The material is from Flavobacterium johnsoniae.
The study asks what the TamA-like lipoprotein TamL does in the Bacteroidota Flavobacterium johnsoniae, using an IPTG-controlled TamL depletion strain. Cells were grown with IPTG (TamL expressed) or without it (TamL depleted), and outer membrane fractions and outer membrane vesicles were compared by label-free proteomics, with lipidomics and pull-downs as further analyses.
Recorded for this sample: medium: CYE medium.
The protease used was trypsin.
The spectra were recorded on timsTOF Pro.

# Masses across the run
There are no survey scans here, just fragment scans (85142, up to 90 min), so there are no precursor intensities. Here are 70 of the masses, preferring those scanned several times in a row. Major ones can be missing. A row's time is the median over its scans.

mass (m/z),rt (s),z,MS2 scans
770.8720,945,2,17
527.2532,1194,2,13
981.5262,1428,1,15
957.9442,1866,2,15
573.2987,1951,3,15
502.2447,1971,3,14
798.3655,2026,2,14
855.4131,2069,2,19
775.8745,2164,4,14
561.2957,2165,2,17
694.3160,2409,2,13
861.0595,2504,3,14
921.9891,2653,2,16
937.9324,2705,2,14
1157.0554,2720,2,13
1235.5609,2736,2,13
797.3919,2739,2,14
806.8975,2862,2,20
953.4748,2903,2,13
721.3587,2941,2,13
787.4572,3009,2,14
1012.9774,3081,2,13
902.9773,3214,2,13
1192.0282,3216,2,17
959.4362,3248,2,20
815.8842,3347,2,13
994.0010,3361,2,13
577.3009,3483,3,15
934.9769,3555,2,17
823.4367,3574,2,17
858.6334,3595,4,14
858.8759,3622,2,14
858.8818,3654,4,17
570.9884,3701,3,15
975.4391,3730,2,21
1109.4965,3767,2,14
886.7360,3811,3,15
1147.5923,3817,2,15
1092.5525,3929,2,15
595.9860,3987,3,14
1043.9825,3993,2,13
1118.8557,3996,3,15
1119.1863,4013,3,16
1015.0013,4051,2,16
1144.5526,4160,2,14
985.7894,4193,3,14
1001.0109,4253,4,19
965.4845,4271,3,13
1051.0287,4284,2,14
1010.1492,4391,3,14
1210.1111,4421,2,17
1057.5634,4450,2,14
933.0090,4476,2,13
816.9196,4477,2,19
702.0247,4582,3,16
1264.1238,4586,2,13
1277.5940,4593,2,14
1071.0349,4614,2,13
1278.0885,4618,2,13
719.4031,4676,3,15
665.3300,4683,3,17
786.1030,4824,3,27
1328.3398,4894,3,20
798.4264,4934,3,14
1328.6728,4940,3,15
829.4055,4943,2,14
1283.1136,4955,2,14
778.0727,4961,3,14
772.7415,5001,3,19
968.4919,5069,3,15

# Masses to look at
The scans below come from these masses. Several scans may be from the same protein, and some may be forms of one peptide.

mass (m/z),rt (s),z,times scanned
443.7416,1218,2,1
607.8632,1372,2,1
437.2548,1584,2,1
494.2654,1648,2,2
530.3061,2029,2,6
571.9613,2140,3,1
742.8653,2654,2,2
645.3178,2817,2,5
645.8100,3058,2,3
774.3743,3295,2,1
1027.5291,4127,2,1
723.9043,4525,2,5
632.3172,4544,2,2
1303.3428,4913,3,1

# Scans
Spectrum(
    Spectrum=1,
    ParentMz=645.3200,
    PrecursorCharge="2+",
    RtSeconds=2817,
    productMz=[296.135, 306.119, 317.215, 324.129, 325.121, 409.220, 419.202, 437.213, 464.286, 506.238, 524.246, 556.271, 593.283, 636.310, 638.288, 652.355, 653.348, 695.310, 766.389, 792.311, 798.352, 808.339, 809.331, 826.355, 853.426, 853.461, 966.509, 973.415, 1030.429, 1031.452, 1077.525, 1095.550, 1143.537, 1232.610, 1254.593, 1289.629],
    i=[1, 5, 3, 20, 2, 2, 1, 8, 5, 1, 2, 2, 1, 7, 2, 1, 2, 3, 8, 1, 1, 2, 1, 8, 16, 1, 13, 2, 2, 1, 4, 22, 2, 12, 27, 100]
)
Peptide matches: {"GHELSNGMFGIK": 0.99}
Source protein: Large ribosomal subunit protein uL16 (rplP, A5FMZ3)
Assignments: 1289.629 precursor | 1095.550 y10 | 324.129 b3 | 853.426 y8 | 966.509 y9 | 1232.610 y11 | 826.355 b8 | 437.213 b4 | 766.389 y7 | 636.310 precursor-H2O++ | 464.286 y4 | 306.119 b3-H2O | 1077.525 y10-H2O | 317.215 y3 | 695.310 b7 | 409.220 a4 | 1143.537 b11 | 638.288 b6 | 973.415 b9 | 808.339 b8-H2O | 524.246 b5 | 1030.429 b10 | 296.135 a3 | 652.355 y6 | 798.352 a8 | 809.331 b8-NH3 | 419.202 b4-H2O | 506.238 b5-H2O

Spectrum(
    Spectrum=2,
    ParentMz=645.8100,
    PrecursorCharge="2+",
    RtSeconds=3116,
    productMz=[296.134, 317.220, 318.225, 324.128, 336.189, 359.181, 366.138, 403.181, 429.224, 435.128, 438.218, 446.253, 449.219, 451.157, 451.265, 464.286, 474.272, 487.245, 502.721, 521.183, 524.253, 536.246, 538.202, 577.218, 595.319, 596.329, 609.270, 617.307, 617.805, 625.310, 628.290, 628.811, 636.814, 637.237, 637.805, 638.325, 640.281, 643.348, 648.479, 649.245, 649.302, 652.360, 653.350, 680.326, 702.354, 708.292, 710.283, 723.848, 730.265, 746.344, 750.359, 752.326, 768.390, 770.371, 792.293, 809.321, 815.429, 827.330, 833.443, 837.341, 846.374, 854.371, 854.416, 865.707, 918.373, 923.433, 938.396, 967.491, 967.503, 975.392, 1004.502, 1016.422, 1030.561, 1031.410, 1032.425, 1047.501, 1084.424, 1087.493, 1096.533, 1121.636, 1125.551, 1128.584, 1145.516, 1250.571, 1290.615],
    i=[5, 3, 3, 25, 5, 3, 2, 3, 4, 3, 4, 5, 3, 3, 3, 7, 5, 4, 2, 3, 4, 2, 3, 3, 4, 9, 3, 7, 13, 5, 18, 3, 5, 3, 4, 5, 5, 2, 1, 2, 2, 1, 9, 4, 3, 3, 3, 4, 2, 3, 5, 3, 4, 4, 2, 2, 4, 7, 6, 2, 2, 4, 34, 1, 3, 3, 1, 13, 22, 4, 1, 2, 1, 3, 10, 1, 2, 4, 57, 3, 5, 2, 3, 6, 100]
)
Against scan 1, the neutral mass is about 0.98 Da heavier. Recurring here: that scan's b3, b5, y3, y4 and y6. Shifted by that mass: scan 1's b8 to 827.330, b10 to 1031.410, y8 to 854.416, y9 to 967.491, y10 to 1096.533.
Peptide matches: {"GHELSN(deam)GMFGIK": 0.95}
Source protein: Large ribosomal subunit protein uL16 (rplP, A5FMZ3)
Assignments: 1290.615 precursor | 1096.533 y10 | 854.416 y8 | 324.128 b3 | 967.491 y9 | 464.286 y4 | 827.330 b8 | 617.307 y11++ | 636.814 precursor-H2O++ | 296.134 a3 | 750.359 y7-NH3 | 524.253 b5 | 595.319 y5 | 1031.410 b10 | 449.219 internal MFGI | 317.220 y3 | 809.321 b8-H2O | 652.360 y6

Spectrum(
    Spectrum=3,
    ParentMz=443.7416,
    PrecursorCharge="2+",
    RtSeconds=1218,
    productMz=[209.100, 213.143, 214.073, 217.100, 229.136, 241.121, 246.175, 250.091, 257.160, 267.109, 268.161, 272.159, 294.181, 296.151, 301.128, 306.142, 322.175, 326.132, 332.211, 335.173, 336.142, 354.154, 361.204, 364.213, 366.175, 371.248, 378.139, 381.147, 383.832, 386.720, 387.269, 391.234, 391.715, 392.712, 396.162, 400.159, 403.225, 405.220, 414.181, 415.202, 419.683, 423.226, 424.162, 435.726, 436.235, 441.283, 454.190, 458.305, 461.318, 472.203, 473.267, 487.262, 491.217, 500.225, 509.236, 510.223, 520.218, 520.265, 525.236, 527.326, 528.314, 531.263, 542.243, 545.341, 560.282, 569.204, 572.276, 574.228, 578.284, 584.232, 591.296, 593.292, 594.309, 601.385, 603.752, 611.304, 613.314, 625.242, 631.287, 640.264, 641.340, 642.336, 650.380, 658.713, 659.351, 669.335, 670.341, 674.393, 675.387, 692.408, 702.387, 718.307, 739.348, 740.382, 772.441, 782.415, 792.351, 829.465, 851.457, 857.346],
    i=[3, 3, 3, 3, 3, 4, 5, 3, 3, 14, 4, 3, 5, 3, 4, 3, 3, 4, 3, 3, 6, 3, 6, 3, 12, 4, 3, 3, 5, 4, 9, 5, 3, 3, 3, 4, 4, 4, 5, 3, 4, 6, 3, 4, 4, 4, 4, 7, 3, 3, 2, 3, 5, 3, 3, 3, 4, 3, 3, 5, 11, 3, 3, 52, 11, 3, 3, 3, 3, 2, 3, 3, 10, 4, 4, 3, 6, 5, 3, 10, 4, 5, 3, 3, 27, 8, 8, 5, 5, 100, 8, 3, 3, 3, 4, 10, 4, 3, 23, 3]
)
Peptide matches: {"NLVHEFK": 0.90}
Source protein: TonB-linked outer membrane protein, SusC/RagA family (SAMN05444388_1266, A0A1M5W982)
Assignments: 659.351 y5 | 560.282 y4 | 423.226 y3 | 642.336 y5-NH3 | 294.181 y2 | 405.220 y3-H2O | 386.720 y6++ | 641.340 y5-H2O | 772.441 y6 | 740.382 b6
Probable second peptide in the scan: GHFSAIVR, charge 2, m/z 443.75; its peaks: 387.269 y3 | 458.305 y4 | 500.225 b5 | 545.341 y5 | 692.408 y6 | 829.465 y7

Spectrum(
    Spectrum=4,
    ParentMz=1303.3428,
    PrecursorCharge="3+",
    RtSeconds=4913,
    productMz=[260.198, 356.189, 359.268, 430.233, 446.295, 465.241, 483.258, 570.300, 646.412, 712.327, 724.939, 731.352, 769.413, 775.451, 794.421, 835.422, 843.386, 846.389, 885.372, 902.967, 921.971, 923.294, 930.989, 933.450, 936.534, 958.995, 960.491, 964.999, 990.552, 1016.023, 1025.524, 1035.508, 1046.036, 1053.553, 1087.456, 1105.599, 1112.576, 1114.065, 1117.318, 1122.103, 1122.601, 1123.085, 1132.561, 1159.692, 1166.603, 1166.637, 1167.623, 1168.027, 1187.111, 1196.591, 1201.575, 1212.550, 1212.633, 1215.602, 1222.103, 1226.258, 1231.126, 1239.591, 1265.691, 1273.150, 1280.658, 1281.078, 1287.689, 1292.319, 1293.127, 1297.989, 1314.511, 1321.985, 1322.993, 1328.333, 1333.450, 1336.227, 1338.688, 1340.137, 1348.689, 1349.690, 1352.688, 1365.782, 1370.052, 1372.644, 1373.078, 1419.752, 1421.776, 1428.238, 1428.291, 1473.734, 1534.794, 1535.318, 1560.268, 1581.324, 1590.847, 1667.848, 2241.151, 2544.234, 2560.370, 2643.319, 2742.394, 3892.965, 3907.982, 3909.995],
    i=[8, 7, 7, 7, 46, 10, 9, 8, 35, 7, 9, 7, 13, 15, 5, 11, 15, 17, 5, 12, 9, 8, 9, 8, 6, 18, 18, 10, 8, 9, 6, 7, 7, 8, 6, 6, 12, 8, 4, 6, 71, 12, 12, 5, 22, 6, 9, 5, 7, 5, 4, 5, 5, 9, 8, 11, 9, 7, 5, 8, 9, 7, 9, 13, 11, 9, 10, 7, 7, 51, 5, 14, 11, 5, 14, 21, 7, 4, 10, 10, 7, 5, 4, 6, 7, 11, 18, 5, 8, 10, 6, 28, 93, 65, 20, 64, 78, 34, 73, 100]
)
Peptide matches: {"GTGTIANNNPLIVVDGMPLNGGLNQVNMNDVESISVLK": 0.90}
Source protein: TonB-linked outer membrane protein, SusC/RagA family (SAMN05444388_1266, A0A1M5W982)
Assignments: 2241.151 y21 | 2742.394 y26 | 3907.982 precursor | 2544.234 y24 | 2643.319 y25 | 446.295 y4 | 646.412 y6 | 1667.848 b17 | 1166.603 b12 | 1349.690 y12 iso1 | 958.995 y18++ | 775.451 y7 | 843.386 b9 | 1348.689 y12 | 1112.576 y21-NH3++ | 1581.324 y30-H2O++ | 1016.023 y19++ | 483.258 b6-H2O | 921.971 y17-NH3++ | 260.198 y2 | 1053.553 b11 | 430.233 b5 | 1035.508 b11-H2O | 712.327 b8-NH3 | 359.268 y3 | 1428.238 y27++ | 1265.691 b13

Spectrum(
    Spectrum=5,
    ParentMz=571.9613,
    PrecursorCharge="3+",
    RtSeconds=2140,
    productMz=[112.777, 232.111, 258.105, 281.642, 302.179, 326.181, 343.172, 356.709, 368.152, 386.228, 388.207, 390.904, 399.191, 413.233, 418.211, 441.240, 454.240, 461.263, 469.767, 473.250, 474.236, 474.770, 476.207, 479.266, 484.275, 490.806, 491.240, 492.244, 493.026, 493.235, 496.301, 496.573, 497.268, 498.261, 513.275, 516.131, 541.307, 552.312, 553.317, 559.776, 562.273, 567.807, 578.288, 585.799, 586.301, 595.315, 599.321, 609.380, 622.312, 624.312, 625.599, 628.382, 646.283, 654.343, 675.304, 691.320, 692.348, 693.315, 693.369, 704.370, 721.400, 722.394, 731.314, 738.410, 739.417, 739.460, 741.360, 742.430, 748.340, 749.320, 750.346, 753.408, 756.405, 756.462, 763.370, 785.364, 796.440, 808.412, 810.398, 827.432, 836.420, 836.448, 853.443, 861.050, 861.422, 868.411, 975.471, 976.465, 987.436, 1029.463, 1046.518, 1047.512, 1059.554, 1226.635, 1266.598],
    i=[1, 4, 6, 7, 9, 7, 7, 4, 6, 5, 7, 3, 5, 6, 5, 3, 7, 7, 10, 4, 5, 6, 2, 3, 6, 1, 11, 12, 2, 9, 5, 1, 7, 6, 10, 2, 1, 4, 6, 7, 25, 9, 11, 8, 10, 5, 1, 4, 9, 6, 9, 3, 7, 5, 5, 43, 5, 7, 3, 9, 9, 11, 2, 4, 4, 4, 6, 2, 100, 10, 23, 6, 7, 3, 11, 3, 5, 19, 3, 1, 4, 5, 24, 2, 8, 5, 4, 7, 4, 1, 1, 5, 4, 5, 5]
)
Peptide matches: {"TKNQPVANIGEAMQGR": 0.90}
Source protein: TonB-linked outer membrane protein, SusC/RagA family (SAMN05444388_1266, A0A1M5W982)
Assignments: 748.340 y7 | 691.320 y6 | 562.273 y5 | 853.443 b8 | 491.240 y4 | 722.394 b7-NH3 | 567.807 b11-H2O++ | 721.400 b7-H2O | 861.422 y8 | 343.172 y3-NH3 | 281.642 y5++ | 326.181 b3-H2O | 454.240 b4-H2O | 474.770 b9-H2O++ | 739.417 b7 | 836.420 b8-NH3 | 975.471 y9 | 552.312 internal PVANIG | 731.314 y7-NH3 | 1046.518 y10 | 1029.463 y10-NH3

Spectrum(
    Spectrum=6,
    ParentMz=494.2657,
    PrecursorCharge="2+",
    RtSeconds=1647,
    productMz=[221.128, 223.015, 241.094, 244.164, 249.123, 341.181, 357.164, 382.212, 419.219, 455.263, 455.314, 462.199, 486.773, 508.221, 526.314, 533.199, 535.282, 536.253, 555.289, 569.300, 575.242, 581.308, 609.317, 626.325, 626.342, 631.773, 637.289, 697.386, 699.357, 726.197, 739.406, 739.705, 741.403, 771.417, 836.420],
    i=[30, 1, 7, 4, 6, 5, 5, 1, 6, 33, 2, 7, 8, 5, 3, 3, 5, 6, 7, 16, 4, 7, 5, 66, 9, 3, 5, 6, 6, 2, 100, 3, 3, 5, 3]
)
Peptide matches: {"TFLGNPNPK": 0.99}
Source protein: TonB-linked outer membrane protein, SusC/RagA family (SAMN05444388_1266, A0A1M5W982)
Assignments: 739.406 y7 | 626.325 y6 | 455.263 y4 | 221.128 a2 | 569.300 y5 | 249.123 b2 | 341.181 y3-NH3 | 244.164 y2

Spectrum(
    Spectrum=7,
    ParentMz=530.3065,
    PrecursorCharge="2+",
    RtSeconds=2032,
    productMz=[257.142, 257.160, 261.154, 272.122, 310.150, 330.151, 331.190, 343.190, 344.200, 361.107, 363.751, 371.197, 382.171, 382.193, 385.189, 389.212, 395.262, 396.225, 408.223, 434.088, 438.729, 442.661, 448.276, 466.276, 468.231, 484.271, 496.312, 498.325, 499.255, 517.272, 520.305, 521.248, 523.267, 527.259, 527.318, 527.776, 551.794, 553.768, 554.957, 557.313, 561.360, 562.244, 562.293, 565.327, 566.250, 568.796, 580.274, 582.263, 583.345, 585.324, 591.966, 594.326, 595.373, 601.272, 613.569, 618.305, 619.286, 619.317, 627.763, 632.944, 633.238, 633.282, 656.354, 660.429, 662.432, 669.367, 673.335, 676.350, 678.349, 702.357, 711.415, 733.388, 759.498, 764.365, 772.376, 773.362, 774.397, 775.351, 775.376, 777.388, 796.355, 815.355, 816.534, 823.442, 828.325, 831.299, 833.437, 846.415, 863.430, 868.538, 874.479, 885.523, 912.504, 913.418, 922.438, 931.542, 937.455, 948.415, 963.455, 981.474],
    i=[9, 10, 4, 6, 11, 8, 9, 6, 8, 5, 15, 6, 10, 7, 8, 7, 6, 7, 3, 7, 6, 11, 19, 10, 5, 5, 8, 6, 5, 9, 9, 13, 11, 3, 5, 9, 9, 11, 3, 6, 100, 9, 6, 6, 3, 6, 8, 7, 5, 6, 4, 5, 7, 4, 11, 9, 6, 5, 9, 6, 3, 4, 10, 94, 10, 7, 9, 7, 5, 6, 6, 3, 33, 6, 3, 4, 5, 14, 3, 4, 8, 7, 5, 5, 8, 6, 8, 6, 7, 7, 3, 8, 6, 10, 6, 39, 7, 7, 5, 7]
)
Peptide matches: {"GAN(deam)GVVIVTTK": 0.98}
Source protein: TonB-linked outer membrane protein, SusC/RagA family (SAMN05444388_1266, A0A1M5W982)
Assignments: 561.360 y5 | 660.429 y6 | 931.542 y9 | 759.498 y7 | 448.276 y4 | 382.171 b5-H2O | 466.276 y9++ | 272.122 internal N(deam)GV | 499.255 b6 | 594.326 b7-H2O

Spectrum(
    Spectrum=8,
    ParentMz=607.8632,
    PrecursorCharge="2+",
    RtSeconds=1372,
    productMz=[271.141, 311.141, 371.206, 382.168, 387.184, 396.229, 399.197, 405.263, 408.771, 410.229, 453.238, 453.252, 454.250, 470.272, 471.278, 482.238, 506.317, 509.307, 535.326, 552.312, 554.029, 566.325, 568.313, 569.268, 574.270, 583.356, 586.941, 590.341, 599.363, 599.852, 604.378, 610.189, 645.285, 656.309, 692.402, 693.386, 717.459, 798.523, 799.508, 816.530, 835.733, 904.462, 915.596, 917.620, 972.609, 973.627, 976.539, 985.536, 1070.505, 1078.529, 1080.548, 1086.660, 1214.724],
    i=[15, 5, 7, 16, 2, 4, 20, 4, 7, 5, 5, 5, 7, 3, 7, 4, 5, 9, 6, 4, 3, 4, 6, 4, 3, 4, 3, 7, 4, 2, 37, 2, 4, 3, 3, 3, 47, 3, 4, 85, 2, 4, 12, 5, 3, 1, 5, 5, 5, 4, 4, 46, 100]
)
Peptide matches: {"GANGVVIVTTKR": 0.99}
Source protein: TonB-linked outer membrane protein, SusC/RagA family (SAMN05444388_1266, A0A1M5W982)
Assignments: 1214.724 precursor | 816.530 y7 | 717.459 y6 | 1086.660 y10 | 604.378 y5 | 399.197 b5 | 382.168 b5-NH3 | 271.141 internal NGV | 915.596 y8 | 371.206 a5 | 408.771 y7++ | 535.326 y10-NH3++ | 799.508 y7-NH3 | 692.402 b8-H2O | 798.523 y7-H2O | 693.386 b8-NH3 | 972.609 y9

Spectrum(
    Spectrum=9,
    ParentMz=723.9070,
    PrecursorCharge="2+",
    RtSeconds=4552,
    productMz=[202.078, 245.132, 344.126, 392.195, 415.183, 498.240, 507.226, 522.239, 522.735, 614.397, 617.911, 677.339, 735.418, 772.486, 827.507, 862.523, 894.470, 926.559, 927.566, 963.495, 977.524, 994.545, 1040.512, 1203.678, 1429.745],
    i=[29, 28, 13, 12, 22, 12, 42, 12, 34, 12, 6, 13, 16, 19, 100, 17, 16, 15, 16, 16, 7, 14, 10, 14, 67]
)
Peptide matches: {"IMFEVGGVPLSVAK": 0.90}
Source protein: Large ribosomal subunit protein uL16 (rplP, A5FMZ3)
Assignments: 827.507 y9 | 507.226 internal MFEV | 245.132 b2 | 927.566 y10 iso1 | 926.559 y10 | 677.339 b6 | 392.195 b3 | 614.397 y6

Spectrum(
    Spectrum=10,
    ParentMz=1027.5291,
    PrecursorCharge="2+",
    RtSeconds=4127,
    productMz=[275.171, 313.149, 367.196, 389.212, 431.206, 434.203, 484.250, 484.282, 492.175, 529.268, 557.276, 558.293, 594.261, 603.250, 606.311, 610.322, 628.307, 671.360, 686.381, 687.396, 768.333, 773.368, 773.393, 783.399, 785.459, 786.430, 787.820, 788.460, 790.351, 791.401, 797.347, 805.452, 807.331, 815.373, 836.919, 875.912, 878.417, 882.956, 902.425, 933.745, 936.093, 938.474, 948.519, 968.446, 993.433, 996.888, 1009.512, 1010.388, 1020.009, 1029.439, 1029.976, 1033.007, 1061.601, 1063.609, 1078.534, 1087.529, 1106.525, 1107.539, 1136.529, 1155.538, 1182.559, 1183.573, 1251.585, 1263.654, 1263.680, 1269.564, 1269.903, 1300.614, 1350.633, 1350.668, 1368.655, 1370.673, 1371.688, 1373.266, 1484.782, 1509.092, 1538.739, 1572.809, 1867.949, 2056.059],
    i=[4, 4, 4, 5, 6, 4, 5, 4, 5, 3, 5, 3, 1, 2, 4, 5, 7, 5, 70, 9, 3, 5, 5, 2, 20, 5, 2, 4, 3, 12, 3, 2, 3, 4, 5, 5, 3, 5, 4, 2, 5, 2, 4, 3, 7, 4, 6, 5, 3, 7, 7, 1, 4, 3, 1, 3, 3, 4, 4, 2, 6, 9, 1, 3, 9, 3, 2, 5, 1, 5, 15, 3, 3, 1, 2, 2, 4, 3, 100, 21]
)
Peptide matches: {"SVPVTSGYSDIYVPSINAGK": 0.99}
Source protein: TonB-linked outer membrane protein, SusC/RagA family (SAMN05444388_1266, A0A1M5W982)
Assignments: 1867.949 y18 | 686.381 y7 | 785.459 y8 | 1368.655 b13 | 791.401 b8 | 993.433 b10 | 1350.668 b13-H2O | 610.322 b7-H2O | 389.212 y4 | 773.393 b8-H2O | 948.519 y9 | 275.171 y3 | 1061.601 y10 | 484.282 b5 | 878.417 b9 | 1263.654 y12 | 1106.525 b11 | 1078.534 a11 | 1251.585 b12-H2O

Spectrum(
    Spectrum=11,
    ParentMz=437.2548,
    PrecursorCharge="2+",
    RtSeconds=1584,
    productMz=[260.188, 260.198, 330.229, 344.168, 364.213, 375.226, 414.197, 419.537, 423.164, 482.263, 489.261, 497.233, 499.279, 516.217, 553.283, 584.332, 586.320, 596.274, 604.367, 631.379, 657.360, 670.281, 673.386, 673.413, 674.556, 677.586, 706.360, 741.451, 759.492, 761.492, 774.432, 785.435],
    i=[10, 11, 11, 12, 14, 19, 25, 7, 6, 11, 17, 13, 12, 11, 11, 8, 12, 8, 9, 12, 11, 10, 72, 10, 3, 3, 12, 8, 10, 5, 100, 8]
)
Peptide matches: {"VTAINDLK": 0.99}
Source protein: TonB-linked outer membrane protein, SusC/RagA family (SAMN05444388_1266, A0A1M5W982)
Assignments: 774.432 y7 | 673.386 y6 | 414.197 internal AIND | 375.226 y3 | 489.261 y4 | 499.279 b5 | 260.198 y2 | 482.263 b5-NH3 | 584.332 y5-H2O

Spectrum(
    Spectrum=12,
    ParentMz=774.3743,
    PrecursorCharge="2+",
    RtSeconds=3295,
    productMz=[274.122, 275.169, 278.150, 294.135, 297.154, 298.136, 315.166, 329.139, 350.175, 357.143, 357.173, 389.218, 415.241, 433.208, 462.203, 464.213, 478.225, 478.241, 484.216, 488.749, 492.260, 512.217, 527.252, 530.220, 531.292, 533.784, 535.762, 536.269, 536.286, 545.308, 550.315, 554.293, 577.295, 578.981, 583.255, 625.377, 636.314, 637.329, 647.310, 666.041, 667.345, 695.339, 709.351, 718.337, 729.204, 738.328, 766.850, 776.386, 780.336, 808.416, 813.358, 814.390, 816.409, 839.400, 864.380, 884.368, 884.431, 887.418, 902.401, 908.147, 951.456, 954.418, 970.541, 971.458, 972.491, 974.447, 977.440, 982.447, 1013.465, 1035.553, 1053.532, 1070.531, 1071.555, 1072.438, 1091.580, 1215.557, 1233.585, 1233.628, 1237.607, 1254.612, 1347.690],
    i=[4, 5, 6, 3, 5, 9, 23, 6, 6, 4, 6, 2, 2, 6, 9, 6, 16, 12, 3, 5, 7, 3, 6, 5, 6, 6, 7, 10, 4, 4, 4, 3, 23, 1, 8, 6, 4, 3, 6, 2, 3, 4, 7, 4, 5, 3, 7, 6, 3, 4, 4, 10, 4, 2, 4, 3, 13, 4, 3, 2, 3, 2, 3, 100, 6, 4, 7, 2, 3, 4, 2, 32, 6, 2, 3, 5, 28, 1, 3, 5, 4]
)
Peptide matches: {"SNIYVSANYFNQK": 0.99}
Source protein: TonB-linked outer membrane protein, SusC/RagA family (SAMN05444388_1266, A0A1M5W982)
Assignments: 971.458 y8 | 1070.531 y9 | 1233.585 y10 | 315.166 b3 | 577.295 b5 | 478.225 b4 | 884.431 y7 | 298.136 b3-NH3 | 535.762 y9++ | 527.252 y9-NH3++ | 647.310 b6-NH3 | 297.154 b3-H2O | 1215.557 y10-H2O | 275.169 y2 | 536.286 y4 | 718.337 b7-NH3 | 389.218 y3 | 954.418 y8-NH3

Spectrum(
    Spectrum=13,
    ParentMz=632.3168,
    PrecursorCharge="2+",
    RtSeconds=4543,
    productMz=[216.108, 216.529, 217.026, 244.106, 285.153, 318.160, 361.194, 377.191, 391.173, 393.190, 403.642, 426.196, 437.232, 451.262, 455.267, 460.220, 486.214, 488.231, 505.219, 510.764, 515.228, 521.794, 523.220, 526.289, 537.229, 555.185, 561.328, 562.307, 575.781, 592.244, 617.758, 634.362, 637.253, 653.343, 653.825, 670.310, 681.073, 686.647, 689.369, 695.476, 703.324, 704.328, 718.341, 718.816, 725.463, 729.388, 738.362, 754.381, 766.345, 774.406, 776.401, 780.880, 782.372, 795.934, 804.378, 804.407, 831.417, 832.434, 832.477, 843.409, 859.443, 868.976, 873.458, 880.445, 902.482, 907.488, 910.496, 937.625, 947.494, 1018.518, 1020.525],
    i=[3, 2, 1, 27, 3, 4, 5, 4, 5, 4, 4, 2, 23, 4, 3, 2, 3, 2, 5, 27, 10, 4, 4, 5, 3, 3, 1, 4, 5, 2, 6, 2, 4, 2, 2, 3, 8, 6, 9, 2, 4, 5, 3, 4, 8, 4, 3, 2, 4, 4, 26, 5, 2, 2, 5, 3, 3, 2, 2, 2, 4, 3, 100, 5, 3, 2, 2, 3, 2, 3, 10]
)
Peptide matches: {"GWFPSGALSWR": 0.99}
Source protein: TonB-linked outer membrane protein, SusC/RagA family (SAMN05444388_1266, A0A1M5W982)
Assignments: 873.458 y8 | 510.764 y9++ | 244.106 b2 | 776.401 y7 | 437.232 y8++ | 1020.525 y9 | 689.369 y6 | 391.173 b3 | 361.194 y2 | 703.324 b7 | 488.231 b4

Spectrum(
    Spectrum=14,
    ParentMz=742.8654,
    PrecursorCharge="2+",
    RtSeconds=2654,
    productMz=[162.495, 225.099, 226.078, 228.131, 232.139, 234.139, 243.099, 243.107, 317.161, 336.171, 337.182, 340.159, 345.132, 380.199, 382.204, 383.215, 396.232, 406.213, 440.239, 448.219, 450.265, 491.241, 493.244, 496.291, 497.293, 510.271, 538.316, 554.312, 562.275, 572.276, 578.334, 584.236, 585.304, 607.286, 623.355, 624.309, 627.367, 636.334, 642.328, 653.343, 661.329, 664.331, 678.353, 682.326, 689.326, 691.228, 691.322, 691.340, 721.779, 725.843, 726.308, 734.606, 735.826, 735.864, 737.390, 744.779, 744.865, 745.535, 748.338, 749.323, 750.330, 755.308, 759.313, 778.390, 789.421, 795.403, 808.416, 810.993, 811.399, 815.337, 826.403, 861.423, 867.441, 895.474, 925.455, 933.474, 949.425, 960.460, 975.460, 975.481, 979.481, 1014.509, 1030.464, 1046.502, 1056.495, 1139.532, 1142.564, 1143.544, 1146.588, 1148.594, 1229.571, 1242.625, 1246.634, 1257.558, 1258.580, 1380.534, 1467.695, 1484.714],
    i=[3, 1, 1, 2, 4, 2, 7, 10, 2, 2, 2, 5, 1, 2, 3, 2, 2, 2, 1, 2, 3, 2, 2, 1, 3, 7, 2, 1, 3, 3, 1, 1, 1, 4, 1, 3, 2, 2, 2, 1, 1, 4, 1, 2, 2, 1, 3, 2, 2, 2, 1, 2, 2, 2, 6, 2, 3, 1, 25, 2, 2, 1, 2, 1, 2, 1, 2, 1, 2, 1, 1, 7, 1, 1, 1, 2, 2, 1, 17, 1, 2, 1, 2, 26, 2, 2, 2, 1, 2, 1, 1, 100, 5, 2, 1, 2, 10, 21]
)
Compared with scan 5, the neutral mass is about 229.15 Da lighter. The peaks in common include scan 5's y4, y5, y6, y7, y8, y9 and y10. Shifted by that mass: that scan's b7 to 510.271 (b5 here), b8 to 624.309 (b6 here).
Peptide matches: {"NQPVANIGEAMQGR": 0.99}
Source protein: TonB-linked outer membrane protein, SusC/RagA family (SAMN05444388_1266, A0A1M5W982)
Assignments: 1242.625 y12 | 1046.502 y10 | 748.338 y7 | 1484.714 precursor | 975.460 y9 | 243.107 b2 | 510.271 b5 | 861.423 y8 | 737.390 b7 | 340.159 b3 | 232.139 y2 | 607.286 b6-NH3 | 691.322 y6 | 624.309 b6 | 562.275 y5 | 491.241 y4 | 493.244 b5-NH3 | 225.099 b2-H2O | 226.078 b2-NH3

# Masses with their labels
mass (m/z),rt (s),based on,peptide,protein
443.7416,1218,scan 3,NLVHEFK,"TonB-linked outer membrane protein, SusC/RagA family (A0A1M5W982)"
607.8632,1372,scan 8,GANGVVIVTTKR,"TonB-linked outer membrane protein, SusC/RagA family (A0A1M5W982)"
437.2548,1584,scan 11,VTAINDLK,"TonB-linked outer membrane protein, SusC/RagA family (A0A1M5W982)"
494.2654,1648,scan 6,TFLGNPNPK,"TonB-linked outer membrane protein, SusC/RagA family (A0A1M5W982)"
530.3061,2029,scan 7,GAN(deam)GVVIVTTK,"TonB-linked outer membrane protein, SusC/RagA family (A0A1M5W982)"
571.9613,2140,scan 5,TKNQPVANIGEAMQGR,"TonB-linked outer membrane protein, SusC/RagA family (A0A1M5W982)"
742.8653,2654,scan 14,NQPVANIGEAMQGR,"TonB-linked outer membrane protein, SusC/RagA family (A0A1M5W982)"
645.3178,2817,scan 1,GHELSNGMFGIK,rplP
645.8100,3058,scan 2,GHELSN(deam)GMFGIK,rplP
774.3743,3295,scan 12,SNIYVSANYFNQK,"TonB-linked outer membrane protein, SusC/RagA family (A0A1M5W982)"
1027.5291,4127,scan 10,SVPVTSGYSDIYVPSINAGK,"TonB-linked outer membrane protein, SusC/RagA family (A0A1M5W982)"
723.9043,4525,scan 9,IMFEVGGVPLSVAK,rplP
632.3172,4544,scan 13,GWFPSGALSWR,"TonB-linked outer membrane protein, SusC/RagA family (A0A1M5W982)"
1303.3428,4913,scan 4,GTGTIANNNPLIVVDGMPLNGGLNQVNMNDVESISVLK,"TonB-linked outer membrane protein, SusC/RagA family (A0A1M5W982)"

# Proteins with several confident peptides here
- Scans 1, 2 and 9: 2 peptides of Large ribosomal subunit protein uL16 (rplP, A5FMZ3). These scans cover residues 24-35 and 104-117 of its 141 residues.
- Scans 3, 4, 5, 6, 7, 8, 10, 11, 12, 13 and 14: 11 peptides of TonB-linked outer membrane protein, SusC/RagA family (SAMN05444388_1266, A0A1M5W982). These scans cover residues 155-170, 192-229, 241-252, 339-351, 607-617, 627-634, 721-740, 754-760 and 859-867 of its 1023 residues.